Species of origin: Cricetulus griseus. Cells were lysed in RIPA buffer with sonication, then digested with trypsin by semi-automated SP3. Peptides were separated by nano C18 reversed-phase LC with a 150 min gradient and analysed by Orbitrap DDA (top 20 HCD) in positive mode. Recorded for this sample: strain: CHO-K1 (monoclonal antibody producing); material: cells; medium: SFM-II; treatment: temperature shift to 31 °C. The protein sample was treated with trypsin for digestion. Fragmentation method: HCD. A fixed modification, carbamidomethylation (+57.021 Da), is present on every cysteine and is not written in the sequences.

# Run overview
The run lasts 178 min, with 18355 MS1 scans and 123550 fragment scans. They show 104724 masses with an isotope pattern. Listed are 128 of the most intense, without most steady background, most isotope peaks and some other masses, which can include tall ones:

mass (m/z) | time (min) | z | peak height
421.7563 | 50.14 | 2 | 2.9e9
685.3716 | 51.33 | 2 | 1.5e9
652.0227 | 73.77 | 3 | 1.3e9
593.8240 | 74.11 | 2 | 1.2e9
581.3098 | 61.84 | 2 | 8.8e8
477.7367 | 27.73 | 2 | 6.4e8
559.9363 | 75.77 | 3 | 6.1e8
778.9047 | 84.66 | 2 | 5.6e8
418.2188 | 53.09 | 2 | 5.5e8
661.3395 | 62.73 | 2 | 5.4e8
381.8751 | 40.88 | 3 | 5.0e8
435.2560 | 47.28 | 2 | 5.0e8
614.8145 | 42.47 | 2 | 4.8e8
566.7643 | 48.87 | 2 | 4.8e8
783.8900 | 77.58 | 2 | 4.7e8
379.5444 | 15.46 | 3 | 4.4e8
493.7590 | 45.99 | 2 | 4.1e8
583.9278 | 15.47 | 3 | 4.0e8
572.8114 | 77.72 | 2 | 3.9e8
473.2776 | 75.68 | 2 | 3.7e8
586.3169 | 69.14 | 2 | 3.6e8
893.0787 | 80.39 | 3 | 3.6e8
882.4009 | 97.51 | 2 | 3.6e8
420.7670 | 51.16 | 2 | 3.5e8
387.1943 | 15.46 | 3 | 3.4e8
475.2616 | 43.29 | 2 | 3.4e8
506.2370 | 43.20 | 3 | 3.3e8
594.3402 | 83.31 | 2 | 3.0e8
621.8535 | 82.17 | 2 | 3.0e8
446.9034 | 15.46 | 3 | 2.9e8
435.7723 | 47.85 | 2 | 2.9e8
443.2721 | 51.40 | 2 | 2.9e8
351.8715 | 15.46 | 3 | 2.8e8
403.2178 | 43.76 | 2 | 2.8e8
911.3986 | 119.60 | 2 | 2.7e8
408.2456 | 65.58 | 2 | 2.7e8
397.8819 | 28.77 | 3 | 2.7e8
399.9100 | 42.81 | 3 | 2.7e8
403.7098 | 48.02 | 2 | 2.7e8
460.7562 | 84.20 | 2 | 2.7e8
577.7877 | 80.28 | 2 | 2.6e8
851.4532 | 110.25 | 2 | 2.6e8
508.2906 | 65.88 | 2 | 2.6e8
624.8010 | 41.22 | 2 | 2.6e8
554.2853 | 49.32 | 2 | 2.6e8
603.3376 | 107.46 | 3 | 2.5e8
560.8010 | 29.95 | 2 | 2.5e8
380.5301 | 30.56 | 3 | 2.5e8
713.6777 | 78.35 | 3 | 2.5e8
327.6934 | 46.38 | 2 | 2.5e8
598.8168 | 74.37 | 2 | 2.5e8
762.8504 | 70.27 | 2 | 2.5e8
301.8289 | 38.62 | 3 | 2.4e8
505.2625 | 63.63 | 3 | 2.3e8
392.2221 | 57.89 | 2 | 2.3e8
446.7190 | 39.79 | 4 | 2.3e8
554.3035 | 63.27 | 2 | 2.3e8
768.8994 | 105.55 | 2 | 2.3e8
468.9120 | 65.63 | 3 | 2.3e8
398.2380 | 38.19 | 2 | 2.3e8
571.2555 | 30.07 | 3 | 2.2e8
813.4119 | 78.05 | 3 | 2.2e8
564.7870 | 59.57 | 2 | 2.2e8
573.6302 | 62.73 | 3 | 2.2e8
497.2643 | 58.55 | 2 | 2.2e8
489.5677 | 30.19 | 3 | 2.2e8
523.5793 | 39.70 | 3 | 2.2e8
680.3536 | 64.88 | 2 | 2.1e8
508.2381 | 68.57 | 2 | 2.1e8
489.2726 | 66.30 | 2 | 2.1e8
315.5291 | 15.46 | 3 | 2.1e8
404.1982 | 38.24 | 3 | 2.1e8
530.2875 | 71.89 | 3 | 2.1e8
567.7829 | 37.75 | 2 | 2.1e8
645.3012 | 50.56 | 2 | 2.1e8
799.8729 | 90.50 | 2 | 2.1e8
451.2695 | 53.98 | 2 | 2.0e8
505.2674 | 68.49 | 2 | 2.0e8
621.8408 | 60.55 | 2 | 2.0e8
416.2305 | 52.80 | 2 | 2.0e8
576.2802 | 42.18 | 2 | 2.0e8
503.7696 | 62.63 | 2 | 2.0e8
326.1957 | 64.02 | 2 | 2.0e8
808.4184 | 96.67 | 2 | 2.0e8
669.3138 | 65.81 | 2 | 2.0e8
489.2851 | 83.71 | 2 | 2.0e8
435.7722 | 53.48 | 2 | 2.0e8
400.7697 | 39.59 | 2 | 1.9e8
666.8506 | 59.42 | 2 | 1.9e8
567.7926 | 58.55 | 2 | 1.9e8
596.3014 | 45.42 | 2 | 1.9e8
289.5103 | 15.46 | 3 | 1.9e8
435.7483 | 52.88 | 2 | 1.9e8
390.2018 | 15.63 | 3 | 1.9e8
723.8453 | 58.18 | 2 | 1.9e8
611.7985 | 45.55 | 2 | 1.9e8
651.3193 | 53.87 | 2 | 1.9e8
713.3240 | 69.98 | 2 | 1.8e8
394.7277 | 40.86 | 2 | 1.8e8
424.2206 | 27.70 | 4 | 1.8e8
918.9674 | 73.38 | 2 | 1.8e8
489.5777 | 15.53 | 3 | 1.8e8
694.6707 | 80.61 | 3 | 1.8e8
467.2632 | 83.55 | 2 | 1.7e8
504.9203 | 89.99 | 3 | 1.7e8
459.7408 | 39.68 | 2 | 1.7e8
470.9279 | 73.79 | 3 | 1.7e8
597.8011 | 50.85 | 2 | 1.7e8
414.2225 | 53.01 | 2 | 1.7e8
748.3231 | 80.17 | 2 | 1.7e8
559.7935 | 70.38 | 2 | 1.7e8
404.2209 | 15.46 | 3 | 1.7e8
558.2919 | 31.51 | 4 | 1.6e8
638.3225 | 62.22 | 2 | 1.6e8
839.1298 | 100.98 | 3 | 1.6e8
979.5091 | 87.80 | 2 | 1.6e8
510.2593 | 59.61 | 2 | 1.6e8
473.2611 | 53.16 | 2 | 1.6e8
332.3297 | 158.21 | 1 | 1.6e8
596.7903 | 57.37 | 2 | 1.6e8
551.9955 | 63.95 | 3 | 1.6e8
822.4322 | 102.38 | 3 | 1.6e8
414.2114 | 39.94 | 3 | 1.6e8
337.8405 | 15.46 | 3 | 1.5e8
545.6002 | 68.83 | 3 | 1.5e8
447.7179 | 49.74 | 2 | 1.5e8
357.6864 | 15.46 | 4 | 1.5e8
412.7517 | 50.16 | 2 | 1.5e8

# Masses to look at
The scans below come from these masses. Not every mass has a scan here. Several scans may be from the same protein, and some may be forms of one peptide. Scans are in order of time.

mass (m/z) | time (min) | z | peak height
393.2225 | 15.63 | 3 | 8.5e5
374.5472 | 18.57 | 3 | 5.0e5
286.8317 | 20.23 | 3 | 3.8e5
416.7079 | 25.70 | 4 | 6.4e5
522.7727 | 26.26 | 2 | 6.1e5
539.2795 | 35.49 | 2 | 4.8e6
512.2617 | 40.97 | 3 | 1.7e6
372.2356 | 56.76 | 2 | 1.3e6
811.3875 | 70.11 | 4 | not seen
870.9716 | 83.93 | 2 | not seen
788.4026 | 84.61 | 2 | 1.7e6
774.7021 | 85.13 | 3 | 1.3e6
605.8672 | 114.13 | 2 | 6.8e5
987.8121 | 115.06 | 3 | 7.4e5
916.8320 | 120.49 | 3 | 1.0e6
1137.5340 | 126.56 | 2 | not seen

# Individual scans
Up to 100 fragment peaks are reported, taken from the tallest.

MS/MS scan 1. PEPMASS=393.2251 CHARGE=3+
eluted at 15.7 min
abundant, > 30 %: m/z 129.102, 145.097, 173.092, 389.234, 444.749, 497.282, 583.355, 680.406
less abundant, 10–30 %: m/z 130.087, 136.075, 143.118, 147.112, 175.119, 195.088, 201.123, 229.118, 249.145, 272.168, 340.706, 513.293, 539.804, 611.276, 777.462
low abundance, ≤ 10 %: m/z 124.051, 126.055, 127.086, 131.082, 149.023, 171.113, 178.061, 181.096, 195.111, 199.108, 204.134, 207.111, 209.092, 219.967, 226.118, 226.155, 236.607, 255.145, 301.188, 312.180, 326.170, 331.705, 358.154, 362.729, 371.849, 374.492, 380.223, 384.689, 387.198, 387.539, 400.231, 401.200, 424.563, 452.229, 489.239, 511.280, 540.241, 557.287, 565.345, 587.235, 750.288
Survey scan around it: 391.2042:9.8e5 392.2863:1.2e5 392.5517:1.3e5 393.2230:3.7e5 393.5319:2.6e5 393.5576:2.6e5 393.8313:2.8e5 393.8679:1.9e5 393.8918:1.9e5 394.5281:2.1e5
Fragment assignments:
ion	m/z
y1	147.11
y3	301.19
y6	583.36
y7	680.41
y7²⁺	340.71
y8	777.46
y8²⁺	389.23
b2	173.09
b4	401.20
y1-H2O	129.10
y1-NH3	130.09
y2-H2O	226.16
y9-H2O²⁺	444.75
a2	145.10
int(AV-CO)	143.12
int(AV)	171.11
int(PP)	195.11
int(VE-CO)	201.12
int(VE)	229.12
int(VEP)	326.17
Peptide matches:
* TAVEPPPGKGPK (0.90)

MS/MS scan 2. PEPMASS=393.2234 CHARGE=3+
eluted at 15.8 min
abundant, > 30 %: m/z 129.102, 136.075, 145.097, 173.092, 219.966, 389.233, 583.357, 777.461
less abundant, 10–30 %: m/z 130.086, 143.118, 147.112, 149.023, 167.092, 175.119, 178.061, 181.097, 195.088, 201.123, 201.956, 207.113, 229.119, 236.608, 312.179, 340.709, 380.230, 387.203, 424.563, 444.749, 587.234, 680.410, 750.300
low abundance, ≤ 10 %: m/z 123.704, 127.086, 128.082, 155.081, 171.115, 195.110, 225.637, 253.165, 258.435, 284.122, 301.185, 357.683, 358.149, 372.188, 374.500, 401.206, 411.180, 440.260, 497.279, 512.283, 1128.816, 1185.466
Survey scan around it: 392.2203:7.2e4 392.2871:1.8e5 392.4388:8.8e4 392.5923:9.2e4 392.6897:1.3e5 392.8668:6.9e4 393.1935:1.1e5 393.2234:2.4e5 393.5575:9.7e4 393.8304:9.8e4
Same precursor as scan 1 and at about the same time. Recurring here: scan 1's b4, y1, y3, y6, y7, y7²⁺, y8 and y8²⁺.
Fragment assignments:
ion	m/z
y1	147.11
y3	301.19
y6	583.36
y7	680.41
y7²⁺	340.71
y8	777.46
y8²⁺	389.23
b2	173.09
b4	401.21
y1-H2O	129.10
y1-NH3	130.09
y9-H2O²⁺	444.75
b2-H2O	155.08
a2	145.10
int(VE-CO)	201.12
int(VE)	229.12
int(PPGK)	380.23
Peptide matches:
* TAVEPPPGKGPK (0.99)

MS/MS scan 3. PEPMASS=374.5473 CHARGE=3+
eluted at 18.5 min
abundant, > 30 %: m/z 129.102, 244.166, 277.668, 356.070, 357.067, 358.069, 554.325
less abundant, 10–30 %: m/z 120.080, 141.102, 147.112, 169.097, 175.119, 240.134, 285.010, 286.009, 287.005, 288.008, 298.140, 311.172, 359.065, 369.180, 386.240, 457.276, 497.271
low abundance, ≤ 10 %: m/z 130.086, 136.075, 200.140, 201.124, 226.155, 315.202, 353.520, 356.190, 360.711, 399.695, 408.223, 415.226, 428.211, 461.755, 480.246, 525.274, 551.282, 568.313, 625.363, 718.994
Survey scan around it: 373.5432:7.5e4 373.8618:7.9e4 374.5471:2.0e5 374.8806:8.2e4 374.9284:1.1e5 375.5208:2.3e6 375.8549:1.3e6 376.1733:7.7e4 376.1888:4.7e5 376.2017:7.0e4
Fragment assignments:
ion	m/z
y1	147.11
y2	244.17
y3	315.20
y4	386.24
y5	457.28
y6	554.33
y6²⁺	277.67
y7	625.36
y10²⁺	461.76
b2	200.14
b5	497.27
b6	568.31
y1-H2O	129.10
y1-NH3	130.09
y2-H2O	226.16
b5-NH3	480.25
b5-H2O²⁺	240.13
b6-NH3	551.28
int(PAE)	298.14
int(APAA)	311.17
int(PAAAP)	408.22
Peptide matches:
* AKPAEAPAAAPK (0.99)

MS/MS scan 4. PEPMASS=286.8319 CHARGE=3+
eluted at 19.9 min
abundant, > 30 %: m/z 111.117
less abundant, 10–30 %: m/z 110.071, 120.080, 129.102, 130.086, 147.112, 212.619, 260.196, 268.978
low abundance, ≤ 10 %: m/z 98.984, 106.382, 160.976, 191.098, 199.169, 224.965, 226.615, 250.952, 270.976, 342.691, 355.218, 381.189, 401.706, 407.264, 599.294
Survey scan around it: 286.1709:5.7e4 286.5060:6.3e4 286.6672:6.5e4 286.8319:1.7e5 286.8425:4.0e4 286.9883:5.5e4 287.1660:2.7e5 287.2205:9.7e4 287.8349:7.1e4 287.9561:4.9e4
Fragment assignments:
ion	m/z
y1	147.11
y2	260.20
y3	407.26
b3	381.19
b3²⁺	191.10
b4²⁺	226.62
b5	599.29
y1-H2O	129.10
y1-NH3	130.09
imm. H	110.07
imm. F	120.08
Peptide matches:
* HKDAFLK (0.98)

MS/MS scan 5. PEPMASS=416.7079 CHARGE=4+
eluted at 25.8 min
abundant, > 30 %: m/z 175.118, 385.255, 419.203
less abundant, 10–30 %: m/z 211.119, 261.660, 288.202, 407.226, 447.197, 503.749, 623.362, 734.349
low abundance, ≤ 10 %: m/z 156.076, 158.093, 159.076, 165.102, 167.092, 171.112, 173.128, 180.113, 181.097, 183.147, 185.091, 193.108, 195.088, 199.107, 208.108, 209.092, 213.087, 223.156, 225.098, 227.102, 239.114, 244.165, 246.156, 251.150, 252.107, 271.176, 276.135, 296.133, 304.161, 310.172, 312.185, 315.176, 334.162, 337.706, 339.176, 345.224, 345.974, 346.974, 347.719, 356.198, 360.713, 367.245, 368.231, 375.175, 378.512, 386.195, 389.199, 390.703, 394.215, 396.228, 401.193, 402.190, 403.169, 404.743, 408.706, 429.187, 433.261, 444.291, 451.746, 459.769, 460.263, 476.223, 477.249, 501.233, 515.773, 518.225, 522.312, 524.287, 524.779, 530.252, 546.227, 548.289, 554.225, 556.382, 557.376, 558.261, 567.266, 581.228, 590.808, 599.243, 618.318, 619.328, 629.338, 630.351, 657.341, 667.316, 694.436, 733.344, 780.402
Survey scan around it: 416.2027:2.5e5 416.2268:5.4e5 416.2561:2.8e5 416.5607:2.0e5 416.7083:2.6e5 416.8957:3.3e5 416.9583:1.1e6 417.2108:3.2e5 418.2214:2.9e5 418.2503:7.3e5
Fragment assignments:
ion	m/z
y1	175.12
y2	246.16
y3	345.22
y4	444.29
y5	557.38
y6	694.44
y6²⁺	347.72
y7²⁺	404.74
y10²⁺	590.81
b2	159.08
b3	296.13
b6	599.24
b10²⁺	554.23
y1-NH3	158.09
y7-NH3²⁺	396.23
y8-NH3²⁺	460.26
y9-H2O²⁺	524.29
y9-NH3²⁺	524.78
b6-H2O	581.23
Peptide matches:
* GTHTSDEQNHLVVAR (0.99)

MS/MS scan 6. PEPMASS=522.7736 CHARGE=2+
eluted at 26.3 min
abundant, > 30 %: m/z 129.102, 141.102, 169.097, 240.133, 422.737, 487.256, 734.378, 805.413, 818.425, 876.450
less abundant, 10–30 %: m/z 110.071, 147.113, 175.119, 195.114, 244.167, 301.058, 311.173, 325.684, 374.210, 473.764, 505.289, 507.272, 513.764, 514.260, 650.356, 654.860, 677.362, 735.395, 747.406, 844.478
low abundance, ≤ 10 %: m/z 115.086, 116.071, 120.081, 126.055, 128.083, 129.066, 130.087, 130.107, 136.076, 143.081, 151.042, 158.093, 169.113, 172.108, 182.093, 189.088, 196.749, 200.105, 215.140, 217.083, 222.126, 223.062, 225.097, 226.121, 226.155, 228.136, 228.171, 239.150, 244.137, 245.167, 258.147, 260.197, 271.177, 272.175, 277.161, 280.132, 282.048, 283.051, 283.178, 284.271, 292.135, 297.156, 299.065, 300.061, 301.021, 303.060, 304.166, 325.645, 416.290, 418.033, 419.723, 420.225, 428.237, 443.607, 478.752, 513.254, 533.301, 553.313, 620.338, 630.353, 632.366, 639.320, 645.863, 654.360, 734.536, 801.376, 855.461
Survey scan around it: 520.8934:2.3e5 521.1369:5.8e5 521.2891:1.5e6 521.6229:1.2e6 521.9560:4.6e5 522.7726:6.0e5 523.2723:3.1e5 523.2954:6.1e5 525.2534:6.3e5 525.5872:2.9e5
Fragment assignments:
ion	m/z
y1	175.12
y4	420.23
y5	533.30
y6	620.34
y7	677.36
y8	734.38
y9	805.41
y10	876.45
y11²⁺	487.26
b2	169.10
b3	240.13
b4	311.17
y1-NH3	158.09
b3-H2O	222.13
a2	141.10
a4	283.18
p-H2O²⁺	513.76
p-NH3²⁺	514.26
int(AA-CO)	115.09
int(AG)	129.07
int(AA)	143.08
int(GSL)	258.15
int(PAAG)	297.16
Peptide matches:
* APAAGGSLSGTR (0.99)

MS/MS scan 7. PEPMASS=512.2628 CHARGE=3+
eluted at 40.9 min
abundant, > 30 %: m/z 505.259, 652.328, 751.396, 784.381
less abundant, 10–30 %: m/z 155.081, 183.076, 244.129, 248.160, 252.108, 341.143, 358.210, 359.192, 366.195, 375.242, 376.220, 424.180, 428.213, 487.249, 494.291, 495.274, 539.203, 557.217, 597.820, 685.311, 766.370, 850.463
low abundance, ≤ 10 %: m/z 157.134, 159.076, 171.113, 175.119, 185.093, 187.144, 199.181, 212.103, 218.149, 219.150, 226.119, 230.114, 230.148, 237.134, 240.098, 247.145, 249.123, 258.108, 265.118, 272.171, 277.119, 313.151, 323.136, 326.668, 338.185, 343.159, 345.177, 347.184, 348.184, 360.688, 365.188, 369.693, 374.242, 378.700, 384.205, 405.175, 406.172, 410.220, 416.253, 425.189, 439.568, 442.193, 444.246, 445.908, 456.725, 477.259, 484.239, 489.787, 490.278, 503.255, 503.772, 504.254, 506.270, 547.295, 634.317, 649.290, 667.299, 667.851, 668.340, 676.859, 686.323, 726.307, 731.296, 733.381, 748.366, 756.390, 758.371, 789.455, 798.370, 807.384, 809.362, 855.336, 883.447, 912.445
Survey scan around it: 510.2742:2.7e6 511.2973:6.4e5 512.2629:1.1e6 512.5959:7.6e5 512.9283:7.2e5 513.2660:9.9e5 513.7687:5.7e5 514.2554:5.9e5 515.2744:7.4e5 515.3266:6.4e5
Fragment assignments:
ion	m/z
y1	175.12
b4	359.19
b6	634.32
b8²⁺	410.22
b12²⁺	652.33
Peptide matches:
* SLSAFQKGNCPLGR (0.90)

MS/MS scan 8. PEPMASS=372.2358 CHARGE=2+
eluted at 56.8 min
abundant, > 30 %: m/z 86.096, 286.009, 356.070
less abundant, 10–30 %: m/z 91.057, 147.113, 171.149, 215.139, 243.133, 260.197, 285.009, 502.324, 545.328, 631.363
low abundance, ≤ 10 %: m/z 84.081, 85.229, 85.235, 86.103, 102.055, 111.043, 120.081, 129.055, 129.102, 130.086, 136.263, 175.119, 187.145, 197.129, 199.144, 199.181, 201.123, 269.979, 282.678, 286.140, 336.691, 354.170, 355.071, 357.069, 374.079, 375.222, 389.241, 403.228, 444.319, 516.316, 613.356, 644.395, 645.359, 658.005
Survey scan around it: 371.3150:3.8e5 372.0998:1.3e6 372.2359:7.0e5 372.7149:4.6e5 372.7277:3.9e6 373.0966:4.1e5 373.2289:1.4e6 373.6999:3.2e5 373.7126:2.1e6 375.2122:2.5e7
Fragment assignments:
ion	m/z
y1	147.11
y2	260.20
y3	375.22
y5	545.33
y6	644.40
b2	199.14
y1-H2O	129.10
y1-NH3	130.09
a2	171.15
int(GID)	286.14
imm. K-NH3	84.08
imm. L/I	86.10
Peptide matches:
* VVGIDLK (0.95)

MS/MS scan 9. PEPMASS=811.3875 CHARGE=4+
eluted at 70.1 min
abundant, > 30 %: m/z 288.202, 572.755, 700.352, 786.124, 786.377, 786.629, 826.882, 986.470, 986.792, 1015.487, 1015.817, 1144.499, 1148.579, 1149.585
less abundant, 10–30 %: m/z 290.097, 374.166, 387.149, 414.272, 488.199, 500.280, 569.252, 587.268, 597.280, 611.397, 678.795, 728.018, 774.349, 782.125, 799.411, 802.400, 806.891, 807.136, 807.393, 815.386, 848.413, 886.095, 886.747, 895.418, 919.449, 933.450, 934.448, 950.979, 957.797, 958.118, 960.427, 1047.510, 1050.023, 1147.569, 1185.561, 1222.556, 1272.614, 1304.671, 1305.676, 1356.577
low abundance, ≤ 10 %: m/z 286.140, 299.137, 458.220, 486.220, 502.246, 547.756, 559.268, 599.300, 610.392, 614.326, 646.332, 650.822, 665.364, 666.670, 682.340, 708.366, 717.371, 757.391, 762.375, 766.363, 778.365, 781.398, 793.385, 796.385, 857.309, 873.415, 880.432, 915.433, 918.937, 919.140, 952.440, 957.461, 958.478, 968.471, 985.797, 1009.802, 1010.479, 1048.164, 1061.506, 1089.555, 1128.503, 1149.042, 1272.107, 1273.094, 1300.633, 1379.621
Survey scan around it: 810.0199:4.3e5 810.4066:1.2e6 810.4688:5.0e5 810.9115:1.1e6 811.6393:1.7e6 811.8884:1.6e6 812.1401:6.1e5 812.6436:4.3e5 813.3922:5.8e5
Fragment assignments:
ion	m/z
y2	288.20
y4	500.28
y5	614.33
y6	774.35
y8	960.43
y10	1144.50
y10²⁺	572.76
y12	1356.58
y12²⁺	678.80
y14²⁺	778.37
y15²⁺	826.88
y16²⁺	895.42
y16³⁺	597.28
y19³⁺	728.02
y20²⁺	1149.04
y20³⁺	766.36
y21²⁺	1222.56
y21³⁺	815.39
y22²⁺	1272.11
y22³⁺	848.41
y23³⁺	886.10
y24³⁺	919.14
y25³⁺	957.46
y26³⁺	986.47
y27³⁺	1015.49
y28⁴⁺	786.12
b3	286.14
b5	488.20
b6	587.27
b7	700.35
b8	799.41
b10	1061.51
b19²⁺	1050.02
b27³⁺	985.80
b6-H2O	569.25
b7-H2O	682.34
b8-H2O	781.40
b20-H2O²⁺	1089.56
a6	559.27
p-H2O⁴⁺	806.89
p-NH3⁴⁺	807.14
int(SSD)	290.10
int(PSSD)	387.15
int(PSSDV)	486.22
int(PSSDVL)	599.30
y28⁴⁺ iso1	786.38
y28⁴⁺ iso2	786.63
p-NH3⁴⁺ iso1	807.39
y25³⁺ iso1	957.80
y27³⁺ iso1	1015.82
y22²⁺ iso1	1272.61
Peptide matches:
* TPSSDVLVFDYTKHPAKPDPSGECNPDLR (0.99)

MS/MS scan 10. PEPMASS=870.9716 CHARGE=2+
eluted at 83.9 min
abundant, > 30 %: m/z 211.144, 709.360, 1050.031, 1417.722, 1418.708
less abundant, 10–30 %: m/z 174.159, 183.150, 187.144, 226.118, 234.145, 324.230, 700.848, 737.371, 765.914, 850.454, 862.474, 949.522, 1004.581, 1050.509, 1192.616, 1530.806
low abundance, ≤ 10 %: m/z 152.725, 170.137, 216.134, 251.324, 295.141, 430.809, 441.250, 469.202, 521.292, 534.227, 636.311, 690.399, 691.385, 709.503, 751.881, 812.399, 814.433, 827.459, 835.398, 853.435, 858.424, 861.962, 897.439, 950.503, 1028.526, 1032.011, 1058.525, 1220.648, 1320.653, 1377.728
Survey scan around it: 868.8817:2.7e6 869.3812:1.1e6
Fragment assignments:
ion	m/z
y2	234.15
y5	521.29
y6	636.31
y7	737.37
y8	850.45
y9	949.52
y11	1192.62
y12	1320.65
y13	1417.72
y13²⁺	709.36
y14	1530.81
y14²⁺	765.91
y15²⁺	814.43
b2	211.14
b3	324.23
b9	1004.58
b11	1220.65
y2-H2O	216.13
y13-NH3²⁺	700.85
a2	183.15
p-H2O²⁺	861.96
p-NH3²⁺	862.47
int(PQ)	226.12
Peptide matches:
* LPLPQNEVITDSSLSK (0.99)

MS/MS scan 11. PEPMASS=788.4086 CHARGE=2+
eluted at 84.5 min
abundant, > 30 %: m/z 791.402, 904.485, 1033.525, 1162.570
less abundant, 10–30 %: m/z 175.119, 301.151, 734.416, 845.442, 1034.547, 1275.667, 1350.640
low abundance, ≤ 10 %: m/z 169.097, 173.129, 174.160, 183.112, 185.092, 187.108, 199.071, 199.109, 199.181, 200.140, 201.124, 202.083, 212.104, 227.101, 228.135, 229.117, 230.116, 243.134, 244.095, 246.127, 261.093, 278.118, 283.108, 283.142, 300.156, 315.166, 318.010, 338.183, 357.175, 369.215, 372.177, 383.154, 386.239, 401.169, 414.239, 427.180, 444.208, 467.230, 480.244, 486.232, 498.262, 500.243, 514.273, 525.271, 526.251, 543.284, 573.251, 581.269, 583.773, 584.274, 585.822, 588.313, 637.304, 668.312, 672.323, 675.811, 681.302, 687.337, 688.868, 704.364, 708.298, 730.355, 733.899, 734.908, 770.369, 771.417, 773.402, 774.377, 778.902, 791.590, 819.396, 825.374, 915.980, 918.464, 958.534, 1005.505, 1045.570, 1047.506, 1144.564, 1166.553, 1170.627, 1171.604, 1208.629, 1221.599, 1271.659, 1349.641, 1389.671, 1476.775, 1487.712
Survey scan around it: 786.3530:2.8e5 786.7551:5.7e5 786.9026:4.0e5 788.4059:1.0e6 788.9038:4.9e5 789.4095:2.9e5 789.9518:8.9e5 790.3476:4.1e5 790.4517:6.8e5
Fragment assignments:
ion	m/z
y1	175.12
y2	338.18
y3	467.23
y4	581.27
y6	791.40
y7	904.49
y8	1033.53
y9	1162.57
y10	1275.67
b2	187.11
b3	301.15
b4	414.24
b5	543.28
b6	672.32
y6-H2O	773.40
y6-NH3	774.38
y9-H2O	1144.56
y12-NH3²⁺	730.36
b2-H2O	169.10
b3-H2O	283.14
b5-H2O	525.27
b5-NH3	526.25
b11-NH3	1221.60
a4	386.24
int(NL-CO)	200.14
int(SN)	202.08
int(NL)	228.14
int(LE)	243.13
int(NE)	244.10
int(SNL)	315.17
int(NLE)	357.18
int(LEE)	372.18
int(SNLE)	444.21
Peptide matches:
* VSNLEELPLNEYR (0.90)

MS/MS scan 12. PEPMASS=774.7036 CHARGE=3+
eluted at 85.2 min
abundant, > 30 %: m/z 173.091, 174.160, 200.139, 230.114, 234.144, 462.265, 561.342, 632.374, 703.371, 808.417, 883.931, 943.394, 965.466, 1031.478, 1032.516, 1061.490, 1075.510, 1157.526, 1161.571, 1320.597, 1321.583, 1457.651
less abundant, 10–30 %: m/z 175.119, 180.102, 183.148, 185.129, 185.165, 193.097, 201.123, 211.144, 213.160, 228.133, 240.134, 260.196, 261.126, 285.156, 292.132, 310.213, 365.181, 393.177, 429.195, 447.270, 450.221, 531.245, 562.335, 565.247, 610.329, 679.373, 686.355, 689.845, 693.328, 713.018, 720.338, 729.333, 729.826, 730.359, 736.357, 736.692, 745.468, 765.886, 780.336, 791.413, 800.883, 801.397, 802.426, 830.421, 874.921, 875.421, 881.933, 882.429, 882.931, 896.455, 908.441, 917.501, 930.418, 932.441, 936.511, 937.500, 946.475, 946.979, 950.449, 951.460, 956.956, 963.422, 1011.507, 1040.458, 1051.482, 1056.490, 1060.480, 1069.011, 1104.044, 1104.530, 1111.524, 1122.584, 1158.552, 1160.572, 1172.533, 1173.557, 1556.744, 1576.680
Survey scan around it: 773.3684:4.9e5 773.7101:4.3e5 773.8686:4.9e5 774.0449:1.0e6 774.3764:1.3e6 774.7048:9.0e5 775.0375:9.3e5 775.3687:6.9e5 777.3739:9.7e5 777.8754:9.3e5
Fragment assignments:
ion	m/z
y2	234.14
y4	450.22
y5	565.25
y7	780.34
y8	943.39
y9	1056.49
y10	1157.53
y11	1320.60
y12	1457.65
y12²⁺	729.33
y13	1556.74
y15²⁺	883.93
y16²⁺	965.47
y18²⁺	1075.51
b2	173.09
b3	230.11
b4	393.18
y15-H2O²⁺	874.92
y15-NH3²⁺	875.42
y16-NH3²⁺	956.96
a4	365.18
int(AGY)	292.13
int(PLV)	310.21
int(PLVH)	447.27
Peptide matches:
* TAGYYPLVHYTLYSQDTDSK (0.99)
Probable second peptide in the scan: VIDRFDEGEVEDGDLAVSSIR/3 at m/z 774.38, with y1 175.12, b2 213.16, y4 462.27, y6 632.37, y9 917.50, b9 1061.49, y11 1161.57, b14 1576.68

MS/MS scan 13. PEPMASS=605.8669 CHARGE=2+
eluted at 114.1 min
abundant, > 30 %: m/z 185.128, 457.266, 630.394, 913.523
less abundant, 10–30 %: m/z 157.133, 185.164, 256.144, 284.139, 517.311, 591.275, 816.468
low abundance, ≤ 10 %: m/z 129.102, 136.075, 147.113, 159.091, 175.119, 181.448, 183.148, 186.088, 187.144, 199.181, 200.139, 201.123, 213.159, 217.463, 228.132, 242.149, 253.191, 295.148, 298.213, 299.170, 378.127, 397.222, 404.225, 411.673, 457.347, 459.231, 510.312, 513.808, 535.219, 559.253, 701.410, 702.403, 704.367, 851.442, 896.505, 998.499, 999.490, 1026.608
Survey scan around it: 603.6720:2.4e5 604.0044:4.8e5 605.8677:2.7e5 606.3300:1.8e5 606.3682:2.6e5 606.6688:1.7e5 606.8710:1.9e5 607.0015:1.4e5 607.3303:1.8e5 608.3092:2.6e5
Fragment assignments:
ion	m/z
y1	175.12
y3	404.23
y4	517.31
y5	630.39
y6	816.47
y7	913.52
y7²⁺	457.27
y8	1026.61
y8²⁺	513.81
b2	185.13
b3	298.21
y7-NH3	896.51
a2	157.13
int(PW-CO)	256.14
int(PW)	284.14
int(LPW)	397.22
imm. W	159.09
Peptide matches:
* ALLPWLLTQR (0.99)

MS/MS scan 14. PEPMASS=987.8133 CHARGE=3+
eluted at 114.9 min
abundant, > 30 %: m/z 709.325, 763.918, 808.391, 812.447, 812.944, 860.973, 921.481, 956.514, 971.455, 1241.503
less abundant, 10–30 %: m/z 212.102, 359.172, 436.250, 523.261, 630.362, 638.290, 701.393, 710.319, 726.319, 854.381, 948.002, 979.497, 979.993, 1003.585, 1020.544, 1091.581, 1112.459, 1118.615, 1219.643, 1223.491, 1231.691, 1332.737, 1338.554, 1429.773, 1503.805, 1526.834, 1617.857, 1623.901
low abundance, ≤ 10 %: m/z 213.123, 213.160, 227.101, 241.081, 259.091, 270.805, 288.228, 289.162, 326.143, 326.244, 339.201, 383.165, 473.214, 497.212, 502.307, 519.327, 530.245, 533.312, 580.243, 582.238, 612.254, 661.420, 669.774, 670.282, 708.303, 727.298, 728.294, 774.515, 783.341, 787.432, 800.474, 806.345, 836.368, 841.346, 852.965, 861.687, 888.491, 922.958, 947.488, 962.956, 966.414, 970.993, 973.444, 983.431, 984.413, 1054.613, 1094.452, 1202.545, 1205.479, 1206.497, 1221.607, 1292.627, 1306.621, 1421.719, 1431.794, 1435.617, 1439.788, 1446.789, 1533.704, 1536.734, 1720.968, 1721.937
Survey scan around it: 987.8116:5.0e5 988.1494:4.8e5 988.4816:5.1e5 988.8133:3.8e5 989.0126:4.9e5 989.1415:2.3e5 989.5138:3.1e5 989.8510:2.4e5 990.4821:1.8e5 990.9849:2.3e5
Fragment assignments:
ion	m/z
y2	289.16
y4	523.26
y5	638.29
y6	709.33
y7	808.39
y8	921.48
y9	1020.54
y10	1091.58
y11	1219.64
y12	1332.74
y13	1429.77
y14	1526.83
y14²⁺	763.92
y15	1623.90
y15²⁺	812.45
y16	1720.97
y16²⁺	860.97
b5	326.14
b6	383.17
b8	497.21
b10	726.32
b11	783.34
b12	854.38
b13	983.43
b14	1112.46
b15	1241.50
b16	1338.55
b17	1435.62
b9-H2O	580.24
b10-H2O	708.30
b12-H2O	836.37
b14-H2O	1094.45
b15-H2O	1223.49
int(GGP)	212.10
int(VL)	213.16
int(EP)	227.10
int(EE-H2O)	241.08
int(EE)	259.09
int(PLQ)	339.20
int(PPPLQ)	533.31
int(PPPPLQ)	630.36
y15²⁺ iso1	812.94
Peptide matches:
* GGGPGGGGTQGAEEEPPPPLQAVLVADSFNR (0.99)

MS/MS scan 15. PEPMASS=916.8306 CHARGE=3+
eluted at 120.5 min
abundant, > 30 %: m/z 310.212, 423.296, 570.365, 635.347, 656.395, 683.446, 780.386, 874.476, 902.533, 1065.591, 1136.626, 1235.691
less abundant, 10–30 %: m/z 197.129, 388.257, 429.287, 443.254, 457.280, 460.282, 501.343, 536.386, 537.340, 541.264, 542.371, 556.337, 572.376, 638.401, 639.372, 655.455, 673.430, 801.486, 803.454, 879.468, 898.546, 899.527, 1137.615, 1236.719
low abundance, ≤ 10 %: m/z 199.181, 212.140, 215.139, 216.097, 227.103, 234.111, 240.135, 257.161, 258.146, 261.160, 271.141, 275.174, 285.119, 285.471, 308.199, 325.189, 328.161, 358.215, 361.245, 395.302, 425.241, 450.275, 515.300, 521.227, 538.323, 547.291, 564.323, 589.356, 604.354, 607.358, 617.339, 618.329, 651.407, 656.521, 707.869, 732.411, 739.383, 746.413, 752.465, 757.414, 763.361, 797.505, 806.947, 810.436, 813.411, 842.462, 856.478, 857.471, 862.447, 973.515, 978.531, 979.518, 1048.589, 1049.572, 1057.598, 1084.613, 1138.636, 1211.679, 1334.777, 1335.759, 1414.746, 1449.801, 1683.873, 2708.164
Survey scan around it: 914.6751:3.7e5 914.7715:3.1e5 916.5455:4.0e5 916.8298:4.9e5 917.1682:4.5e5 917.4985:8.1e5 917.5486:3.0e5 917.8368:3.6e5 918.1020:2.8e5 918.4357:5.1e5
Fragment assignments:
ion	m/z
y2	275.17
y3	388.26
y4	501.34
y5	572.38
y6	673.43
y7	801.49
y8	902.53
y9	1065.59
y10	1136.63
y11	1235.69
y12	1334.78
y13	1449.80
y18²⁺	973.52
y20²⁺	1057.60
b3	271.14
b4	328.16
b7	635.35
b8	732.41
b9	803.45
b10	874.48
b12	1084.61
b15	1414.75
b18	1683.87
y2-H2O	257.16
y2-NH3	258.15
y6-NH3	656.40
y8-NH3²⁺	443.25
y20-H2O²⁺	1048.59
b7-H2O	617.34
b7-NH3	618.33
b10-H2O	856.48
a7	607.36
int(NT)	216.10
int(PAA)	240.14
int(PPL)	308.20
int(PLN)	325.19
int(PLPAA)	450.28
int(PLNTD)	541.26
Peptide matches:
* AAQGPPLPAAPLNTDVVAYTQTALLQK (0.99)

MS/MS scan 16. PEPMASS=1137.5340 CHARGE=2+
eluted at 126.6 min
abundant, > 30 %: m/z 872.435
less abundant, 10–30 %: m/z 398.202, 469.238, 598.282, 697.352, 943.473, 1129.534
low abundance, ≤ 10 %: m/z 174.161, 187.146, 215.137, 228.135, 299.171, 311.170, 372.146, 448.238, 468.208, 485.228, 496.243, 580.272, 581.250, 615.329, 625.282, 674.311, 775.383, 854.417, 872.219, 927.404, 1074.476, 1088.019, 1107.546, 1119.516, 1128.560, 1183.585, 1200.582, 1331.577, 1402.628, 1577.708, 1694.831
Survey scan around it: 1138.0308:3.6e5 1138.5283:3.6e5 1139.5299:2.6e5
Fragment assignments:
ion	m/z
y4	448.24
y7	775.38
y8	872.44
y9	943.47
y10	1129.53
y11	1200.58
y14	1577.71
b4	398.20
b5	469.24
b6	598.28
b7	697.35
b9	927.40
b10	1074.48
b12	1331.58
b13	1402.63
y8-H2O	854.42
b6-H2O	580.27
b6-NH3	581.25
int(LN)	228.14
int(PPTEAE)	625.28
Peptide matches:
* [Acetyl]-ALNGAEVDDFAWAPPTEAETK (0.99)

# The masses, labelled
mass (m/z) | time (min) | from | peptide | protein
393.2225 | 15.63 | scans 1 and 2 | TAVEPPPGKGPK | Eml4
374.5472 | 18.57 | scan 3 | AKPAEAPAAAPK | Dlst
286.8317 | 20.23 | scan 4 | HKDAFLK | Dlst
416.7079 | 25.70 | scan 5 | GTHTSDEQNHLVVAR | Rbbp7
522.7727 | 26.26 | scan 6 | APAAGGSLSGTR | TBC1 domain family, member 10a (A0A3L7INU7)
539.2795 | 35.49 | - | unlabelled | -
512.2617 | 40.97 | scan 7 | SLSAFQKGNCPLGR | Dlst
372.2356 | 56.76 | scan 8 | VVGIDLK | Aifm2
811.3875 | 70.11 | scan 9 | TPSSDVLVFDYTKHPAKPDPSGECNPDLR | Rbbp7
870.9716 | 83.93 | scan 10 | LPLPQNEVITDSSLSK | Eml4
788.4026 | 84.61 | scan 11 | VSNLEELPLNEYR | Aifm2
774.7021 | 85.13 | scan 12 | TAGYYPLVHYTLYSQDTDSK | Nt5dc1
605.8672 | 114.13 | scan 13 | ALLPWLLTQR | Trmt2a
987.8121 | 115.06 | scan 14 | GGGPGGGGTQGAEEEPPPPLQAVLVADSFNR | Translation initiation factor eIF2B subunit epsilon (A0A8C2LPW1)
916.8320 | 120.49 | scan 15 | AAQGPPLPAAPLNTDVVAYTQTALLQK | Znrd2
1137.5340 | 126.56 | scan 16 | [Acetyl]-ALNGAEVDDFAWAPPTEAETK | Znrd2

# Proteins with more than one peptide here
- Scans 1, 2 and 10: 2 peptides of Echinoderm microtubule-associated protein-like 4 (Eml4, A0A8C2QCD9). These scans cover residues 496-507 and 879-894 of its 988 residues.
- Scans 3, 4 and 7: 3 peptides of Dihydrolipoyllysine-residue succinyltransferase component of 2-oxoglutarate dehydrogenase complex, mitochondrial (Dlst, A0A8C2MLZ6). These scans cover residues 15-28, 154-165 and 267-273 of its 454 residues.
- Scans 5 and 9: 2 peptides of Histone-binding protein RBBP7 isoform X2 (Rbbp7, A0A8C2LNG1). These scans cover residues 68-82 and 143-171 of its 425 residues.
- Scans 8 and 11: 2 peptides of Ferroptosis suppressor protein 1 (Aifm2, A0A9J7F115). These scans cover residues 107-113 and 234-246 of its 399 residues.
- Scans 15 and 16: 2 peptides of Protein ZNRD2 (Znrd2, G3IGT5). These scans cover residues 2-22 and 134-160 of its 199 residues.